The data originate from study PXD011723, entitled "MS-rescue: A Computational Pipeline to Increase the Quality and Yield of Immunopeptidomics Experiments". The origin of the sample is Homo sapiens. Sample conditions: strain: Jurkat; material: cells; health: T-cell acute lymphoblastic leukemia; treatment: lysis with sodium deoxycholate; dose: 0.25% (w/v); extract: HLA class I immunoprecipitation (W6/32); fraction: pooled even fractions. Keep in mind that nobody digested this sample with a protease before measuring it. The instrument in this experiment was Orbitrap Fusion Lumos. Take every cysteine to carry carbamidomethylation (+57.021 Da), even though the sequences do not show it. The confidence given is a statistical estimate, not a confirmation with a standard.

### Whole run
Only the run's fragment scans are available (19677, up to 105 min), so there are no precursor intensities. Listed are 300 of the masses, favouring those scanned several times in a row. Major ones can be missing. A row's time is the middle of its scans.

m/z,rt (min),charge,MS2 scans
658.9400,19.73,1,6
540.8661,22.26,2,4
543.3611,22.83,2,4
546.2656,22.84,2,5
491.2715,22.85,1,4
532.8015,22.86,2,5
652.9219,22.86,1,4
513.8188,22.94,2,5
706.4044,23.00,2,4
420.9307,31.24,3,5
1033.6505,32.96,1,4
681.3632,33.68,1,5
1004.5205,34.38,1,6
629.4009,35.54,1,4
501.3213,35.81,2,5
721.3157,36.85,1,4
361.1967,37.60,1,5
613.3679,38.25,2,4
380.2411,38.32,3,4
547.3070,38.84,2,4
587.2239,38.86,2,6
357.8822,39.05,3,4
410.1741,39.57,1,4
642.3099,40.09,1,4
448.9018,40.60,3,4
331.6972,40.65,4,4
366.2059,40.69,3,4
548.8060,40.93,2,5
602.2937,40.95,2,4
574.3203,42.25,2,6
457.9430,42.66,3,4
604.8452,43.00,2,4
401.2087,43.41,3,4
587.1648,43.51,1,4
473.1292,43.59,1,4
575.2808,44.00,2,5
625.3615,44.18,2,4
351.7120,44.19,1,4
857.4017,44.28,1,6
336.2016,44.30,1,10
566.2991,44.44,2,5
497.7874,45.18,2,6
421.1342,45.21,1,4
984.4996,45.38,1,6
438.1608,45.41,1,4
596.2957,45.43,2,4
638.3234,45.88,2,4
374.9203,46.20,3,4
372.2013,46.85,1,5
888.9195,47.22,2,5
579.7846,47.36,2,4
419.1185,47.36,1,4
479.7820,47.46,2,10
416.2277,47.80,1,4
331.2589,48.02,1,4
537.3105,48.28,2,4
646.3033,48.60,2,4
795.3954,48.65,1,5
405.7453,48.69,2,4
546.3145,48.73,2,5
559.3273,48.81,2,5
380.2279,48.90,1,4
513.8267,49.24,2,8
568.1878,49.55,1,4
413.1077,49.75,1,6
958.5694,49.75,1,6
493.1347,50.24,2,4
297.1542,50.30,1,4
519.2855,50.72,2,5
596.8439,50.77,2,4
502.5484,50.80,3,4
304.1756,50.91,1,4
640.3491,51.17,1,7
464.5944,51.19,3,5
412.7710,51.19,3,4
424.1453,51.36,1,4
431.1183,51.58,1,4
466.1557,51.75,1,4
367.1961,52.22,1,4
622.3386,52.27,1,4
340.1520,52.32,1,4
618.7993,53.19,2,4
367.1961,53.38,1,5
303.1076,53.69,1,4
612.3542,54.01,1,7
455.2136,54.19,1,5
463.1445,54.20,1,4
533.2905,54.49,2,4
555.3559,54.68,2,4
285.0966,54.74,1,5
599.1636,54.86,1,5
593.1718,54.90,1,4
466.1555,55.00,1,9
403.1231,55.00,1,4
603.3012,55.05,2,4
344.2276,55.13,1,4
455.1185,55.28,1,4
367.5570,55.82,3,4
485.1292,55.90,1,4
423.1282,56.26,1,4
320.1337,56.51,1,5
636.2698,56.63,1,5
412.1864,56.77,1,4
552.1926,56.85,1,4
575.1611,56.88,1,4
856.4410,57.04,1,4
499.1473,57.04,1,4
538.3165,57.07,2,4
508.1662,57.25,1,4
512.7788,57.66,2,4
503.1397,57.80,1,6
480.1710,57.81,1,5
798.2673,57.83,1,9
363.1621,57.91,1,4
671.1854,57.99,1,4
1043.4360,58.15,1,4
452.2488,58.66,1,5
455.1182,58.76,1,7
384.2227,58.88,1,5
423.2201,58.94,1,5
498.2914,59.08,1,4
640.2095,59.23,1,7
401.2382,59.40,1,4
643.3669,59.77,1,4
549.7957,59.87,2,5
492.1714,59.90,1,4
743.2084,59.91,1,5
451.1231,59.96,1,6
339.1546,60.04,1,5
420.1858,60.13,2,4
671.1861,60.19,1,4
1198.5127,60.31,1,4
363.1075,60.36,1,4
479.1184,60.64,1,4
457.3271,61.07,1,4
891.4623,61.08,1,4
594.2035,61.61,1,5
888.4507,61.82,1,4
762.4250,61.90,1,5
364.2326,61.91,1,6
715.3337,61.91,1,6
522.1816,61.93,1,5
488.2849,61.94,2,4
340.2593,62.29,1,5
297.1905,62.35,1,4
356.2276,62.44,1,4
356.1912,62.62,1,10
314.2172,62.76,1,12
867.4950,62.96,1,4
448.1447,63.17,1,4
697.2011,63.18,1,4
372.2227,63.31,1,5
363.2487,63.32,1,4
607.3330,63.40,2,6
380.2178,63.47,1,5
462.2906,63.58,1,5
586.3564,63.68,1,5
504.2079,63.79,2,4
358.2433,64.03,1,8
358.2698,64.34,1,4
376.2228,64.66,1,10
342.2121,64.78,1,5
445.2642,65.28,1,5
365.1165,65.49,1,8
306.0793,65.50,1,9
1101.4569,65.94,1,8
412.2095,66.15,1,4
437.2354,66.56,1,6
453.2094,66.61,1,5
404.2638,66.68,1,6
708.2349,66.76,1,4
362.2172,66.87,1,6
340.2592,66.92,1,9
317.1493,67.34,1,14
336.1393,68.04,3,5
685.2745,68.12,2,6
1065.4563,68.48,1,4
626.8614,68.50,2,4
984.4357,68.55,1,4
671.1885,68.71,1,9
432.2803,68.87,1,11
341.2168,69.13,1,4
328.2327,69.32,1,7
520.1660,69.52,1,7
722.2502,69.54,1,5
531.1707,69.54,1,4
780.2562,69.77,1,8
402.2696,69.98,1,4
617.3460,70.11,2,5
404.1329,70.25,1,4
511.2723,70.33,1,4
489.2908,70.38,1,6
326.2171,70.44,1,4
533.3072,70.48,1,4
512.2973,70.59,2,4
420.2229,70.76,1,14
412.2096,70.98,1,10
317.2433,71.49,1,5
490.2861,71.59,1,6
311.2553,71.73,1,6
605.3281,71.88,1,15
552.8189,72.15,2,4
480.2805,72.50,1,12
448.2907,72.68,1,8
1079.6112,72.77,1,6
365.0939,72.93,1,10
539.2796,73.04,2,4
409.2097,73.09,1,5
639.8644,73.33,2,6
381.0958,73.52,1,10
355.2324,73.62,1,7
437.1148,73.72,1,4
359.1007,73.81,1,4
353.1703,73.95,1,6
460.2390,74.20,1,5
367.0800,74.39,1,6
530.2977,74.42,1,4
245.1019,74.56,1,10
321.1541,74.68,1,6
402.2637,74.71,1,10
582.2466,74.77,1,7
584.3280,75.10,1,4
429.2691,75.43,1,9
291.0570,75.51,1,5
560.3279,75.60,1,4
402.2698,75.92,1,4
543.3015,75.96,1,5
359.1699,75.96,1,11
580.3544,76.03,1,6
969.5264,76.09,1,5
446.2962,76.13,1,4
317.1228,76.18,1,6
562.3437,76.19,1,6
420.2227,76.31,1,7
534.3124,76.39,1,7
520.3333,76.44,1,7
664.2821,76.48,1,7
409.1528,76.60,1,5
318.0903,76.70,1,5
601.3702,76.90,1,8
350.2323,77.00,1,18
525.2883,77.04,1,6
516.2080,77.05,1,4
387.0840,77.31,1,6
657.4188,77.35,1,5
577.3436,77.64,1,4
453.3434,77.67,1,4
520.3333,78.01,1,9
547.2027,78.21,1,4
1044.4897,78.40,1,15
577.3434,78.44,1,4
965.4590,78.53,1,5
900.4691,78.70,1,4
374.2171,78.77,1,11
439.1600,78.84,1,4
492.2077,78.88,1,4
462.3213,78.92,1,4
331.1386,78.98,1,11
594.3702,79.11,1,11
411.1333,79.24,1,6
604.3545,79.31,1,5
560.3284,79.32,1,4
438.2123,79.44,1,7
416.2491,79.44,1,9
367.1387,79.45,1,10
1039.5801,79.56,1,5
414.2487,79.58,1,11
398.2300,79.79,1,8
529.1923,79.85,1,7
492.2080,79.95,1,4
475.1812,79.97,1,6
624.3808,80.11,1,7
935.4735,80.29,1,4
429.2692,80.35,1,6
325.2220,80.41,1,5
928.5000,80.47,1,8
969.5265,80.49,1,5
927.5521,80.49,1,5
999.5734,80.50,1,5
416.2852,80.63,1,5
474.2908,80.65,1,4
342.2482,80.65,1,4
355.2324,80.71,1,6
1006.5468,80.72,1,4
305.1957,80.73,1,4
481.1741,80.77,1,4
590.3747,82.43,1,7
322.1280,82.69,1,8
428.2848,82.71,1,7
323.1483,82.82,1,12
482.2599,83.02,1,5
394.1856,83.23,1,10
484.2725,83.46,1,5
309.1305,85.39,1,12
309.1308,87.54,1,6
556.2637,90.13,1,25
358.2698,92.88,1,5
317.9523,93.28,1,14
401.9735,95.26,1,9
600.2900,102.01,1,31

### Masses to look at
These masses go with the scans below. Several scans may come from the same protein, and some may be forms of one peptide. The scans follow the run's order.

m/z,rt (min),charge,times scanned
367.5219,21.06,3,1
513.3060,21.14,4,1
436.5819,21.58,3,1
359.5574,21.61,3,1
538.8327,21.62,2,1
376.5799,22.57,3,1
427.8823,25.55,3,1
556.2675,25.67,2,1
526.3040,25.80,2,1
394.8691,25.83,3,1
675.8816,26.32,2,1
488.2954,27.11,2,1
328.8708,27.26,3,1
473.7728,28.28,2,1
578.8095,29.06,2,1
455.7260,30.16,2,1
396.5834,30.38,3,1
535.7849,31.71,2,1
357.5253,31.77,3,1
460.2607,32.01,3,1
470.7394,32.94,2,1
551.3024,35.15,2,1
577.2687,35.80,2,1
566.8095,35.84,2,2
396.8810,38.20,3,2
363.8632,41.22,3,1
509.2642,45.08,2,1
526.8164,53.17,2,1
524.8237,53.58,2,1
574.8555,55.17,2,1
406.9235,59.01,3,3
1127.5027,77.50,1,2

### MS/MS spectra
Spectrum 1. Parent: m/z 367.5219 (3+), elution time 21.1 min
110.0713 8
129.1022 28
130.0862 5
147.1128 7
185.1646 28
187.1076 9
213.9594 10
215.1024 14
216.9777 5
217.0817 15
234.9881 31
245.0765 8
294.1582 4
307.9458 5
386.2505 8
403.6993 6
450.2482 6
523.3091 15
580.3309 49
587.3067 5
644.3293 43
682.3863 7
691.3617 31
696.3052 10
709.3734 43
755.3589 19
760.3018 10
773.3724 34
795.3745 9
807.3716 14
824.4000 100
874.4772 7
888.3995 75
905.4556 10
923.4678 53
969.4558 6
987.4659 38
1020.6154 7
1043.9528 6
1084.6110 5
Peak identities: 147.1128 y1 +K; 450.2482 y3 +RM(+15.99); 587.3067 y4 +H; 294.1582 y4 2+; 644.3293 y5 +G; 773.3724 y6 +E; 888.3995 y7 +D; 987.4659 y8 +V; 129.1022 y1-H2O; 130.0862 y1-NH3; 386.2505 y3-CH4SO; 523.3091 y4-CH4SO; 580.3309 y5-CH4SO; 709.3734 y6-CH4SO; 755.3589 y6-H2O; 824.4000 y7-CH4SO; 923.4678 y8-CH4SO; 969.4558 y8-H2O; 185.1646 a2; 110.0713 imm H
Suggested sequence: IVDEGHRM(+15.99)K (firm)
From: SWI/SNF-related matrix-associated actin-dependent regulator of chromatin subfamily A member 2 (SMARCA2, P51531) (or a close relative)

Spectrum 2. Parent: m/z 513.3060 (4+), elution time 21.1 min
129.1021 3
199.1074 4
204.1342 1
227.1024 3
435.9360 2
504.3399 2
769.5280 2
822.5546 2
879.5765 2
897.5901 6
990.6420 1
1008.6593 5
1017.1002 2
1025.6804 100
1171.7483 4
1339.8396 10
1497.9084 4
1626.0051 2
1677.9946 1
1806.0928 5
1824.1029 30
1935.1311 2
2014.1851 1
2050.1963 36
Peak identities: 1171.7483 y11; 1339.8396 y13 +PA; 1497.9084 y15 +SA; 1626.0051 y16 +K; 1824.1029 y18 +PT; 227.1024 b2 +PE; 129.1021 y1-H2O; 1806.0928 y18-H2O; 1935.1311 y19-H2O; 199.1074 a2; 2050.1963 precursor
Suggested sequence: PEPTKSAPAPKKGSKKAVTK (good)
From: Histone H2B type 1-D (H2BC5, P58876)

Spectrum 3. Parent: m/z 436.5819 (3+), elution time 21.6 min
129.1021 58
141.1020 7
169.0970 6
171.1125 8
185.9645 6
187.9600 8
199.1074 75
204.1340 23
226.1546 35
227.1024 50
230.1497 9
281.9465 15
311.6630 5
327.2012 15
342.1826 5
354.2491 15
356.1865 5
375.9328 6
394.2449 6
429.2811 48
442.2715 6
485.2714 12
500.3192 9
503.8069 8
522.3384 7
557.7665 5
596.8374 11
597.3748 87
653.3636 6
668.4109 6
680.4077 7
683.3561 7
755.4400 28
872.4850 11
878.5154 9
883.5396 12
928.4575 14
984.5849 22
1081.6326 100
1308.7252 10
Compared with scan 2, this peptide measures about 742.47 Da lighter. Recurring here: that scan's b2. Moved by the same mass: that scan's y11 to 429.2811 (y4 here), y13 to 597.3748 (y6 here), y15 to 755.4400 (y8 here), y16 to 883.5396 (y9 here), y18 to 1081.6326 (y11 here).
Peak identities: 204.1340 y2 +KG; 429.2811 y4 +PK; 500.3192 y5 +A; 597.3748 y6 +P; 668.4109 y7 +A; 755.4400 y8 +S; 883.5396 y9 +K; 442.2715 y9 2+; 984.5849 y10 +T; 1081.6326 y11 +P; 227.1024 b2 +PE; 356.1865 b7 2+; 596.8374 y12-H2O 2+; 311.6630 b6-H2O 2+; 199.1074 a2; 141.1020 int(AP-CO); 169.0970 int(AP); 226.1546 int(PK); 230.1497 int(TK); 327.2012 int(PTK); 354.2491 int(PKK); 394.2449 int(PAPK); 485.2714 int(PTKSA); 522.3384 int(PAPKK)
Suggested sequence: PEPTKSAPAPKKG (firm)
From: Histone H2B type 1-D (H2BC5, P58876)

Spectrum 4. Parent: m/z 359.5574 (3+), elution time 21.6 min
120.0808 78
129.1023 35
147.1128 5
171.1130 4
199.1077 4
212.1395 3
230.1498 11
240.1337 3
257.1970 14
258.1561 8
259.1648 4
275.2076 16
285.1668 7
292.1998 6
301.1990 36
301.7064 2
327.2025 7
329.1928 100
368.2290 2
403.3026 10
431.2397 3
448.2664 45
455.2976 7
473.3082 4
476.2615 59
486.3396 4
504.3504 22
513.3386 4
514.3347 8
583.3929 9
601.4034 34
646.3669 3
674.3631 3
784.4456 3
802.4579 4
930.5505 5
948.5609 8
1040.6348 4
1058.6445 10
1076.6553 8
Peak identities: 147.1128 y1 +K; 275.2076 y2 +K; 403.3026 y3 +K; 504.3504 y4 +T; 601.4034 y5 +P; 258.1561 b2 +RT; 329.1928 b3 +A; 476.2615 b4 +F; 674.3631 b6 +PT; 802.4579 b7 +K; 930.5505 b8 +K; 129.1023 y1-H2O; 257.1970 y2-H2O; 486.3396 y4-H2O; 583.3929 y5-H2O; 292.1998 y5-H2O 2+; 784.4456 b7-H2O; 301.1990 a3; 448.2664 a4; 646.3669 a6; 1076.6553 precursor; 171.1130 int(PT-CO); 199.1077 int(PT); 212.1395 int(TK-H2O); 230.1498 int(TK); 327.2025 int(PTK); 455.2976 int(PTKK); 120.0808 imm F
Suggested sequence: RTAFPTKKK (firm)
From: Deoxyribonuclease TATDN1 (TATDN1, Q6P1N9)

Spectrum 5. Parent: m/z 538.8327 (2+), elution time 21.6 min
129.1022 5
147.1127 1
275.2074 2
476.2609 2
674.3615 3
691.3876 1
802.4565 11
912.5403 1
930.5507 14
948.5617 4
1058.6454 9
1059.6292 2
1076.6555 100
The same neutral mass as scan 4, at another charge and at about the same time. Shared peaks include that scan's b4, b6, b7, b8, y1 and y2.
Peak identities: 147.1127 y1 +K; 275.2074 y2 +K; 476.2609 b4; 674.3615 b6 +PT; 802.4565 b7 +K; 930.5507 b8 +K; 129.1022 y1-H2O; 912.5403 b8-H2O; 1076.6555 precursor
Suggested sequence: RTAFPTKKK (firm)
From: Deoxyribonuclease TATDN1 (TATDN1, Q6P1N9)

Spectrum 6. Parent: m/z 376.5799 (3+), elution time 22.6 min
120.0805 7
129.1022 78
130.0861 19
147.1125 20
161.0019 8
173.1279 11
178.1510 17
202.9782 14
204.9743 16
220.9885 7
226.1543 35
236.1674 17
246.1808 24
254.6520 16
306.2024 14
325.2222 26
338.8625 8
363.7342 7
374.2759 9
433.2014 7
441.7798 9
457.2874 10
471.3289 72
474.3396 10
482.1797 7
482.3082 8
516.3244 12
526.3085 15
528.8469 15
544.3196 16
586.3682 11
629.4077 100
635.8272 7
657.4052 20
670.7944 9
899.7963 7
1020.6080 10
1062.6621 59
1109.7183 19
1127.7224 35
Peak identities: 147.1125 y1 +K; 246.1808 y2 +V; 374.2759 y3 +K; 471.3289 y4 +P; 236.1674 y4 2+; 528.8469 y9 2+; 457.2874 b4; 544.3196 b5 +S; 657.4052 b6 +L; 441.7798 b8 2+ +PK; 129.1022 y1-H2O; 130.0861 y1-NH3; 526.3085 b5-H2O; 482.3082 b9-H2O 2+; 516.3244 a5; 629.4077 a6; 1127.7224 precursor; 325.2222 int(PKV)
Suggested sequence: ATRKSLPKVK (firm)
From: Dehydrogenase/reductase SDR family member 7B (DHRS7B, Q6IAN0)

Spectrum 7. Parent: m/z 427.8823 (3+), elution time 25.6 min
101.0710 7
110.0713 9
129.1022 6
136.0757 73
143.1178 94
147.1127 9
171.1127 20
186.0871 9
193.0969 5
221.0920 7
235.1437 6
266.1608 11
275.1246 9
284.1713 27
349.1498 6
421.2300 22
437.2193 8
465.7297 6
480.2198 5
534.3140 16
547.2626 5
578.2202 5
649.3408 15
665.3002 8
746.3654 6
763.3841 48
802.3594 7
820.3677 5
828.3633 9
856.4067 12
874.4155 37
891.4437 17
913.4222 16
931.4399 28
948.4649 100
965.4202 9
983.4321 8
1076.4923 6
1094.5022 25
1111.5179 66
Peak identities: 147.1127 y1 +K; 284.1713 y2 +H; 421.2300 y3 +H; 534.3140 y4 +I; 649.3408 y5 +D; 763.3841 y6 +N; 891.4437 y7 +Q; 948.4649 y8 +G; 1111.5179 y9 +Y; 171.1127 b2 +AV; 129.1022 y1-H2O; 266.1608 y2-H2O; 874.4155 y7-NH3; 437.2193 y7-H2O 2+; 931.4399 y8-NH3; 465.7297 y8-H2O 2+; 1094.5022 y9-NH3; 547.2626 y9-H2O 2+; 143.1178 a2; 186.0871 int(GQ); 193.0969 int(YG-CO); 221.0920 int(YG); 275.1246 int(HH); 349.1498 int(YGQ); 480.2198 int(NDIH); 101.0710 imm Q; 110.0713 imm H; 136.0757 imm Y
Suggested sequence: AVYGQNDIHHK (firm)
From: Ras GTPase-activating protein-binding protein 2 (G3BP2, Q9UN86)

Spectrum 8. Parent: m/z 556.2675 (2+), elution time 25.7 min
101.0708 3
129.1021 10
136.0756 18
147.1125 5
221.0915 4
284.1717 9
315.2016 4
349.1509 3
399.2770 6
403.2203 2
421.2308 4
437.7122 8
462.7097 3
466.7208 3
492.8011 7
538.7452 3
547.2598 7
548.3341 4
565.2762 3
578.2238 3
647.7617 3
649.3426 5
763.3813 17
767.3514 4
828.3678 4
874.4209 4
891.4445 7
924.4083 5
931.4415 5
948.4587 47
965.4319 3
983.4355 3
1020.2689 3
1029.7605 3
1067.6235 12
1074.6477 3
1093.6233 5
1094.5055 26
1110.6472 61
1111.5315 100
Relative to scan 7, the neutral mass is about 170.10 Da lighter. The peaks in common include that scan's y1, y2, y3, y5, y6, y7 and y8.
Peak identities: 147.1125 y1 +K; 284.1717 y2 +H; 421.2308 y3 +H; 649.3426 y5 +DI; 763.3813 y6 +N; 891.4445 y7 +Q; 948.4587 y8 +G; 221.0915 b2 +YG; 349.1509 b3 +Q; 578.2238 b5 +ND; 828.3678 b7 +IH; 965.4319 b8 +H; 129.1021 y1-H2O; 403.2203 y3-H2O; 874.4209 y7-NH3; 437.7122 y7-NH3 2+; 931.4415 y8-NH3; 547.2598 precursor-H2O 2+; 1111.5315 precursor; 101.0708 imm Q; 136.0756 imm Y
Suggested sequence: YGQNDIHHK (firm)
From: Ras GTPase-activating protein-binding protein 2 (G3BP2, Q9UN86)

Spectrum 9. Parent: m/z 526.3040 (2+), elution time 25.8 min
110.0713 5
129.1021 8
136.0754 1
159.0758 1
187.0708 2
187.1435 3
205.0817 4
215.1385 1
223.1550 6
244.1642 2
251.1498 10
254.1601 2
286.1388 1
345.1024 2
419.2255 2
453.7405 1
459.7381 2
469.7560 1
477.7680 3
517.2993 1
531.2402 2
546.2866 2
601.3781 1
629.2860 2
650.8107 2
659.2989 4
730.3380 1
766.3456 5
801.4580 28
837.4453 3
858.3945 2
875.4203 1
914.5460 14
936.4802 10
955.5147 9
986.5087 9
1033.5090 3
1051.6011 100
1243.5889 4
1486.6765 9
Peak identities: 601.3781 y5; 801.4580 y7 +AE; 914.5460 y8 +L; 251.1498 b2 +HL; 223.1550 a2; 517.2993 precursor-H2O 2+; 1051.6011 precursor; 110.0713 imm H
Suggested sequence: HLAEKALNR (tentative) or HIATRAQAIA (tentative)
From: YLP motif-containing protein 1 (YLPM1, P49750), if the peptide is right

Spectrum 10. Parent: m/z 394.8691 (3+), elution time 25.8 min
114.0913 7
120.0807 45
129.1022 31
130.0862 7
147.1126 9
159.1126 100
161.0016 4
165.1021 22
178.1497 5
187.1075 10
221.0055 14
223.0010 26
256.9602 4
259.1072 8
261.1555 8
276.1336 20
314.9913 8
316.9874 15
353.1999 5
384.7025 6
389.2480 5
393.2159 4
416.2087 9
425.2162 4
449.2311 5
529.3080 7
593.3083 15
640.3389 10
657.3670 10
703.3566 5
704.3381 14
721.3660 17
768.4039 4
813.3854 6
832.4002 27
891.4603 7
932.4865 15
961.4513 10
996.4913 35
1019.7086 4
Peak identities: 147.1126 y1 +K; 261.1555 y2 +N; 389.2480 y3 +K; 593.3083 y5 +GM(+15.99); 721.3660 y6 +Q; 425.2162 y7 2+ +Q; 996.4913 y8 +F; 187.1075 b2 +SV; 129.1022 y1-H2O; 130.0862 y1-NH3; 529.3080 y5-CH4SO; 657.3670 y6-CH4SO; 704.3381 y6-NH3; 832.4002 y7-NH3; 393.2159 y7-CH4SO 2+; 159.1126 a2; 276.1336 int(FQ); 120.0807 imm F
Suggested sequence: SVFQQGM(+15.99)KNK (firm)
From: Sodium/potassium-transporting ATPase subunit alpha-1 (ATP1A1, P05023) (or a close relative)

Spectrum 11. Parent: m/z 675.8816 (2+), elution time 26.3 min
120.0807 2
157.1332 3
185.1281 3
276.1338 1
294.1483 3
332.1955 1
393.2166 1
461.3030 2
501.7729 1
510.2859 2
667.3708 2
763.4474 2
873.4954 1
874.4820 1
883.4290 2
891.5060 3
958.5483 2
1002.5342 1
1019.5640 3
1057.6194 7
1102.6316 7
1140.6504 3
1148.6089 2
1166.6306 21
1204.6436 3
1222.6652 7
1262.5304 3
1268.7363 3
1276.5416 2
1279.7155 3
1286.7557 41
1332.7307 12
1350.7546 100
Peak identities: 294.1483 y2 +M(+15.99)K; 393.2166 y3 +V; 763.4474 y6 +NKK; 891.5060 y7 +Q; 1019.5640 y8 +Q; 510.2859 y8 2+; 1166.6306 y9 +F; 1279.7155 y10 +I; 185.1281 b2 +AI; 332.1955 b3 +F; 958.5483 b8; 1057.6194 b9 +V; 1204.6436 b10 +M(+15.99); 874.4820 y7-NH3; 1002.5342 y8-NH3; 501.7729 y8-NH3 2+; 1102.6316 y9-CH4SO; 1140.6504 b10-CH4SO; 157.1332 a2; 667.3708 precursor-NH3 2+; 1350.7546 precursor; 120.0807 imm F
Suggested sequence: AIFQQNKKVM(+15.99)K (firm)
From: Zinc finger BED domain-containing protein 4 (ZBED4, O75132)

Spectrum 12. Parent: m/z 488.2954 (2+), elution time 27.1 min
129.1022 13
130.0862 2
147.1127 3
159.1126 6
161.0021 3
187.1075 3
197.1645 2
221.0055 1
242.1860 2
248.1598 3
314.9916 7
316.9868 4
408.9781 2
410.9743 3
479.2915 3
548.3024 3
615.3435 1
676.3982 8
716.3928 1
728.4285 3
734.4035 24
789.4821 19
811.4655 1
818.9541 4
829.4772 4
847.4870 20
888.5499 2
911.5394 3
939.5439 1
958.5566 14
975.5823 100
Peak identities: 147.1127 y1 +K; 248.1598 y2 +T; 548.3024 y5 +NVS; 676.3982 y6 +K; 789.4821 y7 +I; 888.5499 y8 +V; 187.1075 b2 +SV; 728.4285 b7; 829.4772 b8 +T; 129.1022 y1-H2O; 130.0862 y1-NH3; 811.4655 b8-H2O; 159.1126 a2; 479.2915 precursor-H2O 2+; 975.5823 precursor
Suggested sequence: SVIKNVSTK (firm)
From: E3 ubiquitin-protein ligase RBBP6 (RBBP6, Q7Z6E9)

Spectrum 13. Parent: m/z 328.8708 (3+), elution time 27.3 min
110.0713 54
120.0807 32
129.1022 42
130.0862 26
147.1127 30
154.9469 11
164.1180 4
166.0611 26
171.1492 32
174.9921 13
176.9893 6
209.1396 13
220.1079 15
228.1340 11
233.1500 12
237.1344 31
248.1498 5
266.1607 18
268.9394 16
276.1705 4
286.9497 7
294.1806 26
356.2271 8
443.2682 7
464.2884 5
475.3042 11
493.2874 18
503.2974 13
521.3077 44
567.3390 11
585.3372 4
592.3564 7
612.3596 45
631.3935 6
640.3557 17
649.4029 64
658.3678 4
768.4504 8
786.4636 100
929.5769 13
Peak identities: 147.1127 y1 +K; 294.1806 y2 +F; 464.2884 y4 +GL; 521.3077 y5 +G; 649.4029 y6 +K; 786.4636 y7 +H; 443.2682 y8 2+ +V; 129.1022 y1-H2O; 130.0862 y1-NH3; 276.1705 y2-H2O; 171.1492 a2; 209.1396 int(VH-CO); 228.1340 int(GGL); 237.1344 int(VH); 266.1607 int(HK); 356.2271 int(KGGL); 110.0713 imm H; 120.0807 imm F
Suggested sequence: VVHKGGLFK (firm)
From: Coiled-coil and C2 domain-containing protein 1A (CC2D1A, Q6P1N0)

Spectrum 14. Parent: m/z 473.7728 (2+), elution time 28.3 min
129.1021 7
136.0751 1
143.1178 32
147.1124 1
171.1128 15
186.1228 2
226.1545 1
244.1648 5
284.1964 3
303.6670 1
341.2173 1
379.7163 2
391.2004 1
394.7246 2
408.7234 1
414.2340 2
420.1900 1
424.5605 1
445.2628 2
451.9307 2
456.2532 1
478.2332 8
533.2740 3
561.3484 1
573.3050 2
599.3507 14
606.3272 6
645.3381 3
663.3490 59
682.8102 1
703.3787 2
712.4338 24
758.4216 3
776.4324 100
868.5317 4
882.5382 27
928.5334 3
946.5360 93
Peak identities: 147.1124 y1 +K; 244.1648 y2 +P; 391.2004 y3 +M(+15.99); 478.2332 y4 +S; 606.3272 y5 +K; 303.6670 y5 2+; 663.3490 y6 +G; 776.4324 y7 +L; 445.2628 y8 2+ +I; 171.1128 b2 +GI; 284.1964 b3 +L; 341.2173 b4 +G; 703.3787 b7 +KSM(+15.99); 129.1021 y1-H2O; 414.2340 y4-CH4SO; 599.3507 y6-CH4SO; 645.3381 y6-H2O; 712.4338 y7-CH4SO; 758.4216 y7-H2O; 379.7163 y7-H2O 2+; 226.1545 b5-H2O 2+; 143.1178 a2; 946.5360 precursor; 186.1228 int(GK); 420.1900 int(GKSM(+15.99))
Suggested sequence: GILGKSM(+15.99)PK (firm)
From: 3'-5' RNA nuclease TATDN2 (TATDN2, Q93075)

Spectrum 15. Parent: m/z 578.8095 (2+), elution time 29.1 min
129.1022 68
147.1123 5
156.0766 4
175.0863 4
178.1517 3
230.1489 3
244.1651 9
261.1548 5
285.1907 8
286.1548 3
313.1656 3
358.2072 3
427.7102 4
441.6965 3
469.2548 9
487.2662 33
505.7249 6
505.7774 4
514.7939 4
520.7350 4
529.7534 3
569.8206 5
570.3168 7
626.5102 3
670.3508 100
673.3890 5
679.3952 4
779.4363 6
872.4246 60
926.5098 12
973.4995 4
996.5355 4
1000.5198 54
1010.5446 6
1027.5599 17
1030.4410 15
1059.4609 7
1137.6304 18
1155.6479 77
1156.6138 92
Peak identities: none made
Suggested sequence: no peptide assigned

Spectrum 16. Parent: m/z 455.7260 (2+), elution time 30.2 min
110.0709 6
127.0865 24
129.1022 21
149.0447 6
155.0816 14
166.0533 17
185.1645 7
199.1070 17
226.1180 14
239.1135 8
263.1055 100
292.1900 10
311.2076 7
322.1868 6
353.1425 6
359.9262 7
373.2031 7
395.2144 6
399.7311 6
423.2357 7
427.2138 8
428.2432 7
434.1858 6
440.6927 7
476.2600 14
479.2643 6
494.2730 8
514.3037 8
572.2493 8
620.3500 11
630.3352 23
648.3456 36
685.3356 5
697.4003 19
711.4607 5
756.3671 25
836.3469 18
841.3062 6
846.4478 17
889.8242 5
Peak identities: 166.0533 y1 +M(+15.99); 263.1055 y2 +P; 572.2493 y5 +HTA; 685.3356 y6 +I; 756.3671 y7 +A; 427.2138 y8 2+ +P; 155.0816 b2 +GP; 226.1180 b3 +A; 476.2600 b5 +IH; 648.3456 b7 +TA; 373.2031 b8 2+ +P; 199.1070 y2-CH4SO; 395.2144 y8-CH4SO 2+; 630.3352 b7-H2O; 127.0865 a2; 620.3500 a7; 239.1135 int(HT); 322.1868 int(AIH); 423.2357 int(AIHT); 110.0709 imm H
Suggested sequence: GPAIHTAPM(+15.99) (firm)
From: Draxin (DRAXIN, Q8NBI3)

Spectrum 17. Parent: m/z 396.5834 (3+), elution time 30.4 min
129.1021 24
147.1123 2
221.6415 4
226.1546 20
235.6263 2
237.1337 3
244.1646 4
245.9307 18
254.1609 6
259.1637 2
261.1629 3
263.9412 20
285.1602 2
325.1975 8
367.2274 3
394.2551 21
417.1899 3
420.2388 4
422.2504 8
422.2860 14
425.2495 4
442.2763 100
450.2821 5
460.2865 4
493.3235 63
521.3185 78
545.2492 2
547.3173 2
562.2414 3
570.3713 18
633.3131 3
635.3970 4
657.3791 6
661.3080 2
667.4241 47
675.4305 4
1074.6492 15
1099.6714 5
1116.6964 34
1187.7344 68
Peak identities: 442.2763 y4; 221.6415 y4 2+; 570.3713 y5 +K; 667.4241 y6 +P; 1116.6964 y10; 325.1975 b3 +APR; 422.2504 b4 +P; 521.3185 b5 +V; 261.1629 b5 2+; 425.2495 y4-NH3; 1099.6714 y10-NH3; 394.2551 a4; 493.3235 a5; 1187.7344 precursor; 226.1546 int(PK); 254.1609 int(PR); 450.2821 int(PRPV); 675.4305 int(PRPVPK)
Suggested sequence: APRPVPKPRGL (firm)
From: Multivesicular body subunit 12A (MVB12A, Q96EY5)

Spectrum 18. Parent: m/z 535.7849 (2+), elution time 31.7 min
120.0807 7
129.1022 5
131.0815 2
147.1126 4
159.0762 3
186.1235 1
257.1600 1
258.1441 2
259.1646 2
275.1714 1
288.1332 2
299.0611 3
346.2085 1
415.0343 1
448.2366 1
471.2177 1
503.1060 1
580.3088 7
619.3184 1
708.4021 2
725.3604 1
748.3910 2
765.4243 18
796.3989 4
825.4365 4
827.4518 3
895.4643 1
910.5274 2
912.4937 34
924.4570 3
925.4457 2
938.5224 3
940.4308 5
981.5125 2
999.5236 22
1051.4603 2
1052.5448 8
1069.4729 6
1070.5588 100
Peak identities: 147.1126 y1 +K; 275.1714 y2 +Q; 346.2085 y3 +A; 580.3088 y5 +SF; 708.4021 y6 +K; 765.4243 y7 +G; 912.4937 y8 +F; 999.5236 y9 +S; 159.0762 b2 +AS; 725.3604 b7; 796.3989 b8 +A; 924.4570 b9 +Q; 129.1022 y1-H2O; 257.1600 y2-H2O; 258.1441 y2-NH3; 748.3910 y7-NH3; 895.4643 y8-NH3; 448.2366 y8-NH3 2+; 981.5125 y9-H2O; 288.1332 b3-H2O; 131.0815 a2; 1070.5588 precursor; 186.1235 int(GK); 120.0807 imm F
Suggested sequence: ASFGKSFAQK (firm)
From: Multivesicular body subunit 12A (MVB12A, Q96EY5)

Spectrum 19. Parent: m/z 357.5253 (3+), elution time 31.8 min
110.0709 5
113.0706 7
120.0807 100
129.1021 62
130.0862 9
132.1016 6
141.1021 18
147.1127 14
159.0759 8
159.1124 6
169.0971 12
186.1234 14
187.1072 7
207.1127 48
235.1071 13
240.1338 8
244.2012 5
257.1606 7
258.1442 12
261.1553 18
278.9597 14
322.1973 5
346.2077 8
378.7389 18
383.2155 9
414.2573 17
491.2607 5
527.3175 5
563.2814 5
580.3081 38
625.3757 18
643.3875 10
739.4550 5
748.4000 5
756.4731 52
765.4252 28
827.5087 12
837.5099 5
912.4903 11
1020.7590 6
The same neutral mass as scan 18, at another charge and at about the same time. Shared peaks include that scan's b2, y1, y3, y5, y7 and y8.
Peak identities: 147.1127 y1 +K; 346.2077 y3 +AQ; 580.3081 y5 +SF; 765.4252 y7 +GK; 383.2155 y7 2+; 912.4903 y8 +F; 159.0759 b2 +AS; 491.2607 b5 +FGK; 129.1021 y1-H2O; 130.0862 y1-NH3; 257.1606 y2-H2O; 258.1442 y2-NH3; 563.2814 y5-NH3; 748.4000 y7-NH3; 120.0807 imm F
Suggested sequence: ASFGKSFAQK (firm)
From: Multivesicular body subunit 12A (MVB12A, Q96EY5)

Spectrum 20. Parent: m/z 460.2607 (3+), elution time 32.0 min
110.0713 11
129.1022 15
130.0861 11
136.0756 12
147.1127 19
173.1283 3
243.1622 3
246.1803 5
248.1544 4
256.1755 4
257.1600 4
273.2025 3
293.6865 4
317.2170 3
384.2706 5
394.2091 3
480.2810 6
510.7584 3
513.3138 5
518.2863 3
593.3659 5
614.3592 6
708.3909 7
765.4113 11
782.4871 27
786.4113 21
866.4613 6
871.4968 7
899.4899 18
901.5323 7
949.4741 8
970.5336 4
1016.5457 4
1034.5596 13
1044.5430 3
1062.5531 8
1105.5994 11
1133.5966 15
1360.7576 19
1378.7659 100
Peak identities: 147.1127 y1 +K; 246.1803 y2 +V; 317.2170 y3 +A; 480.2810 y4 +Y; 593.3659 y5 +L; 708.3909 y6 +D; 765.4113 y7 +G; 866.4613 y8 +T; 256.1755 b2 +RV; 384.2706 b3 +K; 513.3138 b4 +E; 257.1600 b4 2+; 614.3592 b5 +T; 786.4113 b7 +GD; 899.4899 b8 +L; 1062.5531 b9 +Y; 1133.5966 b10 +A; 129.1022 y1-H2O; 130.0861 y1-NH3; 248.1544 b4-H2O 2+; 1044.5430 b9-H2O; 871.4968 a8; 1034.5596 a9; 1105.5994 a10; 1378.7659 precursor; 136.0756 imm Y
Suggested sequence: RVKETGDLYAVK (firm)
From: Protein kinase C eta type (PRKCH, P24723)

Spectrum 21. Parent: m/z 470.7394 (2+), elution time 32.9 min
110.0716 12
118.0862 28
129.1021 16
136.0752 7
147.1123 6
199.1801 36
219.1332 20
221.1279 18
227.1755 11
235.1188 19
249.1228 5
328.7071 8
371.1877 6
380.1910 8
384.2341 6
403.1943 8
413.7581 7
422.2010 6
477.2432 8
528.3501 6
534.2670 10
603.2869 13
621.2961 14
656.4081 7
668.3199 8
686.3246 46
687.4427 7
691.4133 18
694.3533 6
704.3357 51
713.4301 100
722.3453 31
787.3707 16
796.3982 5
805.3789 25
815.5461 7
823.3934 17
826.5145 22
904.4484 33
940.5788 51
Peak identities: 118.0862 y1 +V; 219.1332 y2 +T; 235.1188 b2 +HP; 477.2432 b4 +IE; 534.2670 b5 +G; 621.2961 b6 +S; 722.3453 b7 +T; 823.3934 b8 +T; 603.2869 b6-H2O; 704.3357 b7-H2O; 805.3789 b8-H2O; 403.1943 b8-H2O 2+; 694.3533 a7; 110.0716 imm H
Suggested sequence: HPIEGSTTV (firm)
From: Fatty acid synthase (FASN, P49327)

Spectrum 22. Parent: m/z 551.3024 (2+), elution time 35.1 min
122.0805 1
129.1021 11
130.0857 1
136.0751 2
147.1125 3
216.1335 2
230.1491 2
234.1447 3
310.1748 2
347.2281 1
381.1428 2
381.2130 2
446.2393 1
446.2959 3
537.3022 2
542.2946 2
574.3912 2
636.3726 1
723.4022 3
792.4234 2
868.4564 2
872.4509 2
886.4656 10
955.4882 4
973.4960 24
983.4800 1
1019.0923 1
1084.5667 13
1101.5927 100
Peak identities: 147.1125 y1 +K; 310.1748 y2 +Y; 381.2130 y3 +A; 537.3022 y5 +GV; 636.3726 y6 +V; 723.4022 y7 +S; 886.4656 y8 +Y; 973.4960 y9 +S; 216.1335 b2 +KS; 792.4234 b8; 955.4882 b9 +Y; 129.1021 y1-H2O; 130.0857 y1-NH3; 868.4564 y8-H2O; 542.2946 precursor-H2O 2+; 1101.5927 precursor; 136.0751 imm Y
Suggested sequence: KSYSVGVAYK (firm)
From: FSD1-like protein (FSD1L, Q9BXM9)

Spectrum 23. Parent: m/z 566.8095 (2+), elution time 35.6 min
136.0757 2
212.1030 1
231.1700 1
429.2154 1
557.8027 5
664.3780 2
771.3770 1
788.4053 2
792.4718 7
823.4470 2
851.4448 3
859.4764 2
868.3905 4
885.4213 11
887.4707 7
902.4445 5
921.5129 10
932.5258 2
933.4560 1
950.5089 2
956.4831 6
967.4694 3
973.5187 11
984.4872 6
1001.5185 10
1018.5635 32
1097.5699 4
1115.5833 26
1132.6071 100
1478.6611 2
Peak identities: 231.1700 y2 +VL; 664.3780 y5 +RYN; 792.4718 y6 +K; 921.5129 y7 +E; 1018.5635 y8 +P; 212.1030 b2 +NP; 788.4053 b6; 902.4445 b7 +N; 1001.5185 b8 +V; 771.3770 b6-NH3; 885.4213 b7-NH3; 984.4872 b8-NH3; 973.5187 a8; 557.8027 precursor-H2O 2+; 1132.6071 precursor; 136.0757 imm Y
Suggested sequence: NPEKRYNVL (firm)
From: Heterogeneous nuclear ribonucleoprotein U-like protein 2 (HNRNPUL2, Q1KMD3)

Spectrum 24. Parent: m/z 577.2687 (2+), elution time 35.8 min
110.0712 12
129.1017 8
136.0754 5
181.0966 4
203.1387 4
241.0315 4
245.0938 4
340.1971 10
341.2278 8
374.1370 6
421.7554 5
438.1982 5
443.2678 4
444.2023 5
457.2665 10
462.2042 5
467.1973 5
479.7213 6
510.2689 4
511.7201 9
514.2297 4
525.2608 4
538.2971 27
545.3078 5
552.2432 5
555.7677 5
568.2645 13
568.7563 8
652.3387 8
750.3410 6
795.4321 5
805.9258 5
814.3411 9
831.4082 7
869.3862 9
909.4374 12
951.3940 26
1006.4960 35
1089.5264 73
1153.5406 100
Peak identities: 203.1387 y2 +AL; 340.1971 y3 +H; 538.2971 y5 +PT; 652.3387 y6 +N; 909.4374 y8 +EQ; 1006.4960 y9 +P; 245.0938 b2 +M(+15.99)P; 374.1370 b3 +E; 814.3411 b7; 951.3940 b8 +H; 511.7201 b9 2+ +A; 181.0966 b2-CH4SO; 438.1982 b4-CH4SO; 552.2432 b5-CH4SO; 750.3410 b7-CH4SO; 467.1973 b8-H2O 2+; 568.2645 precursor-H2O 2+; 568.7563 precursor-NH3 2+; 110.0712 imm H
Suggested sequence: M(+15.99)PEQNPTHAL (firm)
From: Kinesin-like protein KIF18B (KIF18B, Q86Y91)

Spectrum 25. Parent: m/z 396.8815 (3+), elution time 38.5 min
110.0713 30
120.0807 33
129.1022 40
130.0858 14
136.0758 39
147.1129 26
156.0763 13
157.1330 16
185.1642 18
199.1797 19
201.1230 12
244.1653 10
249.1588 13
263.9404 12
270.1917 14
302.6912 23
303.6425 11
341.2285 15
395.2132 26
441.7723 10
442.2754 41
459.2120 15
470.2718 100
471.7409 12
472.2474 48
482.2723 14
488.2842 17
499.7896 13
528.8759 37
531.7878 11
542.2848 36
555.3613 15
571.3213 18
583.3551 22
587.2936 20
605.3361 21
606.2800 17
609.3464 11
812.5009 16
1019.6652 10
Peak identities: 156.0763 y1 +H; 459.2120 y3 +M(+15.99)R; 606.2800 y4 +F; 303.6425 y4 2+; 270.1917 b2 +RI; 341.2285 b3 +A; 470.2718 b4 +E; 583.3551 b5 +I; 395.2132 y3-CH4SO; 542.2848 y4-CH4SO; 442.2754 a4; 555.3613 a5; 110.0713 imm H; 120.0807 imm F
Suggested sequence: RIAEIFM(+15.99)RH (firm)
From: Peroxisomal 2,4-dienoyl-CoA reductase [(3E)-enoyl-CoA-producing] (DECR2, Q9NUI1)

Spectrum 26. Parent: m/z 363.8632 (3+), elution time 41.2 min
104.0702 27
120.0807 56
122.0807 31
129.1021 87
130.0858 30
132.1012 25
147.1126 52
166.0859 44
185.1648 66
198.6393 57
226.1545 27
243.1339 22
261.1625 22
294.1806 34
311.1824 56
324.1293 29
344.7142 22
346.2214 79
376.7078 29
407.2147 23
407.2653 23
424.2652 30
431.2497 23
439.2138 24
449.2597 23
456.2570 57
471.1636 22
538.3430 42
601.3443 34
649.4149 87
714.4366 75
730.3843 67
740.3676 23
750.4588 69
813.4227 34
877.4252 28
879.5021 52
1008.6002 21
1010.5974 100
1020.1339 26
Peak identities: 147.1126 y1 +K; 294.1806 y2 +F; 407.2653 y3 +L; 601.3443 y5 +GH; 730.3843 y6 +E; 877.4252 y7 +M(+15.99); 439.2138 y7 2+; 129.1021 y1-H2O; 130.0858 y1-NH3; 813.4227 y7-CH4SO; 407.2147 y7-CH4SO 2+; 185.1648 a2; 324.1293 int(EGH); 471.1636 int(M(+15.99)EGH); 120.0807 imm F
Suggested sequence: LVM(+15.99)EGHLFK (firm)
From: Arf-GAP with coiled-coil, ANK repeat and PH domain-containing protein 1 (ACAP1, Q15027)

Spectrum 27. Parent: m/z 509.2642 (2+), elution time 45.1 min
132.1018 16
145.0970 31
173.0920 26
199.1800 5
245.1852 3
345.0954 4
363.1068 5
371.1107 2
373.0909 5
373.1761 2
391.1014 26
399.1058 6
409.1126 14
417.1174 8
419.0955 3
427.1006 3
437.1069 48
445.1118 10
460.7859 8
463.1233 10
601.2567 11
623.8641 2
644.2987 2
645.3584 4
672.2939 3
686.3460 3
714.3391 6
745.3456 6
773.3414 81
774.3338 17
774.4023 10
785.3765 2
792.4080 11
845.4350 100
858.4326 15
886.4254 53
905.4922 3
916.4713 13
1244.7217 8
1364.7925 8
Peak identities: 132.1018 y1 +L; 245.1852 y2 +I; 645.3584 y5 +RDE; 774.4023 y6 +E; 845.4350 y7 +A; 916.4713 y8 +A; 173.0920 b2 +TA; 644.2987 b6; 773.3414 b7 +E; 886.4254 b8 +I; 145.0970 a2; 745.3456 a7; 858.4326 a8
Suggested sequence: TAAERDEIL (firm)
From: Coiled-coil-helix-coiled-coil-helix domain-containing protein 7 (CHCHD7, Q9BUK0)

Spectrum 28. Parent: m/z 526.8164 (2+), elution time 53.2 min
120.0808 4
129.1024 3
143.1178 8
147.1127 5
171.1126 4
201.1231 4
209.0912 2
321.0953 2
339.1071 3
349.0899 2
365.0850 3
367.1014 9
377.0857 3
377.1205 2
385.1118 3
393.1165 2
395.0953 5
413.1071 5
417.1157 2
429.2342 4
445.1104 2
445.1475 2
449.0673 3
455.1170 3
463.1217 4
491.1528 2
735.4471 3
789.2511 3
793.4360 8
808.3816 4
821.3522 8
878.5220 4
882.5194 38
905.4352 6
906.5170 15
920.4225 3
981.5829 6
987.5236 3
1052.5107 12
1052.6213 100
Peak identities: 147.1127 y1 +K; 735.4471 y6; 882.5194 y7 +F; 981.5829 y8 +V; 171.1126 b2 +AV; 793.4360 b7; 906.5170 b8 +L; 129.1024 y1-H2O; 143.1178 a2; 878.5220 a8; 1052.6213 precursor; 120.0808 imm F
Suggested sequence: AVFTRFALK (firm)
From: Constitutive coactivator of peroxisome proliferator-activated receptor gamma (FAM120B, Q96EK7)

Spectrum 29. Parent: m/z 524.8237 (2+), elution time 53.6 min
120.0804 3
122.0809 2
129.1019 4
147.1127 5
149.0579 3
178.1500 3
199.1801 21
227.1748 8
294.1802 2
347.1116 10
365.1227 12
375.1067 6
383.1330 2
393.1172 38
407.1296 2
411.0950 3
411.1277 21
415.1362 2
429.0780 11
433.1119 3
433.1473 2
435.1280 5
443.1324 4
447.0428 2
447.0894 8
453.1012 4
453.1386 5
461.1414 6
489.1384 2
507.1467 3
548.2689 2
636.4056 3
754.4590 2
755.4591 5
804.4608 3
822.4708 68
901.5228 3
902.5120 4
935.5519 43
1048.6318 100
Peak identities: 147.1127 y1 +K; 636.4056 y5; 822.4708 y7 +GE; 935.5519 y8 +L; 227.1748 b2 +IL; 129.1019 y1-H2O; 804.4608 y7-H2O; 199.1801 a2; 1048.6318 precursor; 120.0804 imm F
Suggested sequence: ILGELFTKK (firm)
From: Cyclin-dependent kinase 12 (CDK12, Q9NYV4) (or a close relative)

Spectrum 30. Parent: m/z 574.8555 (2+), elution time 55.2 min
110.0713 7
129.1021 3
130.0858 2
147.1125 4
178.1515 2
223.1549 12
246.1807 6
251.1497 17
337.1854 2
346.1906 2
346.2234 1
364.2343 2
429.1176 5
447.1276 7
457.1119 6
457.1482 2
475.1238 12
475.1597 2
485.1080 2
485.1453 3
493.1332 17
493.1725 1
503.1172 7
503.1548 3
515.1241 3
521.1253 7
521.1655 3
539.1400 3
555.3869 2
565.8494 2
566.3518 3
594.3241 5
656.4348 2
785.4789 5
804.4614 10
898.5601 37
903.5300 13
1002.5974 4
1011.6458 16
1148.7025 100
Peak identities: 147.1125 y1 +K; 246.1807 y2 +V; 555.3869 y5 +PLV; 656.4348 y6 +T; 785.4789 y7 +E; 898.5601 y8 +L; 1011.6458 y9 +L; 251.1497 b2 +HL; 364.2343 b3 +L; 594.3241 b5 +ET; 346.1906 b6 2+ +P; 804.4614 b7 +L; 903.5300 b8 +V; 1002.5974 b9 +V; 129.1021 y1-H2O; 130.0858 y1-NH3; 346.2234 b3-H2O; 337.1854 b6-H2O 2+; 223.1549 a2; 565.8494 precursor-H2O 2+; 1148.7025 precursor; 110.0713 imm H
Suggested sequence: HLLETPLVVK (firm)
From: Protein ELYS (AHCTF1, Q8WYP5)

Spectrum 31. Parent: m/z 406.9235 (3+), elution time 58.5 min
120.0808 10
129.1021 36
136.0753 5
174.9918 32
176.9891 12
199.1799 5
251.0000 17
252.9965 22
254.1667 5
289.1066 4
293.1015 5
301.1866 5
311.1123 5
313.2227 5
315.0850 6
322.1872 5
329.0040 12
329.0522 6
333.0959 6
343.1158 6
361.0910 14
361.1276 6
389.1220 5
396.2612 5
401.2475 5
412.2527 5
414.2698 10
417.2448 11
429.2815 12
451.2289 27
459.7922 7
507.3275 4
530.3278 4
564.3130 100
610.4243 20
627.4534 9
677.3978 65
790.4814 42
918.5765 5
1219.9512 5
Peak identities: 322.1872 y2 +RF; 451.2289 y3 +E; 564.3130 y4 +L; 677.3978 y5 +I; 790.4814 y6 +L; 918.5765 y7 +K; 459.7922 y7 2+; 301.1866 b3 +KTA; 429.2815 b4 +K; 412.2527 b4-NH3; 401.2475 precursor-NH3 3+; 313.2227 int(AKL); 414.2698 int(TAKL); 120.0808 imm F
Suggested sequence: KTAKLILERF (firm)
From: Endoplasmic reticulum junction formation protein lunapark (LNPK, Q9C0E8)

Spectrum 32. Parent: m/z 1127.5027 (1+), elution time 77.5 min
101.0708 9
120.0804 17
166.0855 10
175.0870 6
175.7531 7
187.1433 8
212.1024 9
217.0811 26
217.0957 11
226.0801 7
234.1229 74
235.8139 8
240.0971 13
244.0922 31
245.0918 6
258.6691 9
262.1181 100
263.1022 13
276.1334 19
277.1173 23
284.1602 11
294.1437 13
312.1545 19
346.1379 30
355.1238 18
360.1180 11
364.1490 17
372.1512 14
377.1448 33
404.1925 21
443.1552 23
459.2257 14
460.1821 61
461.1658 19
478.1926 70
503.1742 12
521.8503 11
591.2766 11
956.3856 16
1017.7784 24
Peak identities: 166.0855 y1 +F; 294.1437 y2 +Q; 262.1181 b2 +NF; 377.1448 b3 +D; 478.1926 b4 +T; 591.2766 b5 +I; 276.1334 y2-H2O; 404.1925 y3-H2O; 460.1821 b4-H2O; 461.1658 b4-NH3; 234.1229 a2; 217.0811 int(DT); 244.0922 int(DQ); 263.1022 int(FD); 346.1379 int(FDT-H2O); 364.1490 int(FDT); 372.1512 int(DQQ); 101.0708 imm Q; 120.0804 imm F
Suggested sequence: NFDTIDQQF (firm)
From: Protein ELYS (AHCTF1, Q8WYP5)

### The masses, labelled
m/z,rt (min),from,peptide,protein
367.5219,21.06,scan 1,IVDEGHRM(+15.99)K,SMARCA2 (or a close relative)
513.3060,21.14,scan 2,PEPTKSAPAPKKGSKKAVTK,H2BC5
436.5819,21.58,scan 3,PEPTKSAPAPKKG,H2BC5
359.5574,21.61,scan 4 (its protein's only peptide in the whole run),RTAFPTKKK,TATDN1 (rests on one peptide)
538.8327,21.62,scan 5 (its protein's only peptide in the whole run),RTAFPTKKK,TATDN1 (rests on one peptide)
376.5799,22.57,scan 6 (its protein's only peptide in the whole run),ATRKSLPKVK,DHRS7B (rests on one peptide)
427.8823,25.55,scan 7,AVYGQNDIHHK,G3BP2
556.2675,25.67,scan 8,YGQNDIHHK,G3BP2
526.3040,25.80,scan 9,HLAEKALNR (uncertain),"YLPM1, if the peptide is right"
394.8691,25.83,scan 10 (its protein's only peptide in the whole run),SVFQQGM(+15.99)KNK,ATP1A1 (or a close relative) (rests on one peptide)
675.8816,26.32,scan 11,AIFQQNKKVM(+15.99)K,ZBED4
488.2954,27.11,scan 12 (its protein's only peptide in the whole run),SVIKNVSTK,RBBP6 (rests on one peptide)
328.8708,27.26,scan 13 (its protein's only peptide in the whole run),VVHKGGLFK,CC2D1A (rests on one peptide)
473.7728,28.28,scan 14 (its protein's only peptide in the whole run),GILGKSM(+15.99)PK,TATDN2 (rests on one peptide)
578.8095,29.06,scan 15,not assigned,-
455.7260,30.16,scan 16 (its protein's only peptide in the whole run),GPAIHTAPM(+15.99),DRAXIN (rests on one peptide)
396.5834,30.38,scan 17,APRPVPKPRGL,MVB12A
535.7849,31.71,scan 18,ASFGKSFAQK,MVB12A
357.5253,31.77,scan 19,ASFGKSFAQK,MVB12A
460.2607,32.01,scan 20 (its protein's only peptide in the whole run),RVKETGDLYAVK,PRKCH (rests on one peptide)
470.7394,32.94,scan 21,HPIEGSTTV,FASN
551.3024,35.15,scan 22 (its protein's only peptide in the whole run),KSYSVGVAYK,FSD1L (rests on one peptide)
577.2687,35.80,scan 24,M(+15.99)PEQNPTHAL,KIF18B
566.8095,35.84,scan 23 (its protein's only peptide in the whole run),NPEKRYNVL,HNRNPUL2 (rests on one peptide)
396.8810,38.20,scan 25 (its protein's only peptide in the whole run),RIAEIFM(+15.99)RH,DECR2 (rests on one peptide)
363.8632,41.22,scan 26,LVM(+15.99)EGHLFK,ACAP1
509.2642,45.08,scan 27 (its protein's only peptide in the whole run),TAAERDEIL,CHCHD7 (rests on one peptide)
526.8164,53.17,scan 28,AVFTRFALK,FAM120B
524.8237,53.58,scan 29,ILGELFTKK,CDK12 (or a close relative)
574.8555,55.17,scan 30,HLLETPLVVK,AHCTF1
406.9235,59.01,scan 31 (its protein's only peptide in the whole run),KTAKLILERF,LNPK (rests on one peptide)
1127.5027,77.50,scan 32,NFDTIDQQF,AHCTF1

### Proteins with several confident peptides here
- Scans 2 and 3: 2 peptides of Histone H2B type 1-D (H2BC5, P58876). These scans cover residues 2-21 of its 126 residues.
- Scans 7 and 8: 2 peptides of Ras GTPase-activating protein-binding protein 2 (G3BP2, Q9UN86). These scans cover residues 54-64 of its 482 residues.
- Scans 17, 18 and 19: 2 peptides of Multivesicular body subunit 12A (MVB12A, Q96EY5). These scans cover residues 40-49 and 152-162 of its 273 residues.
- Scans 30 and 32: 2 peptides of Protein ELYS (AHCTF1, Q8WYP5). These scans cover residues 1171-1180 and 1556-1564 of its 2266 residues.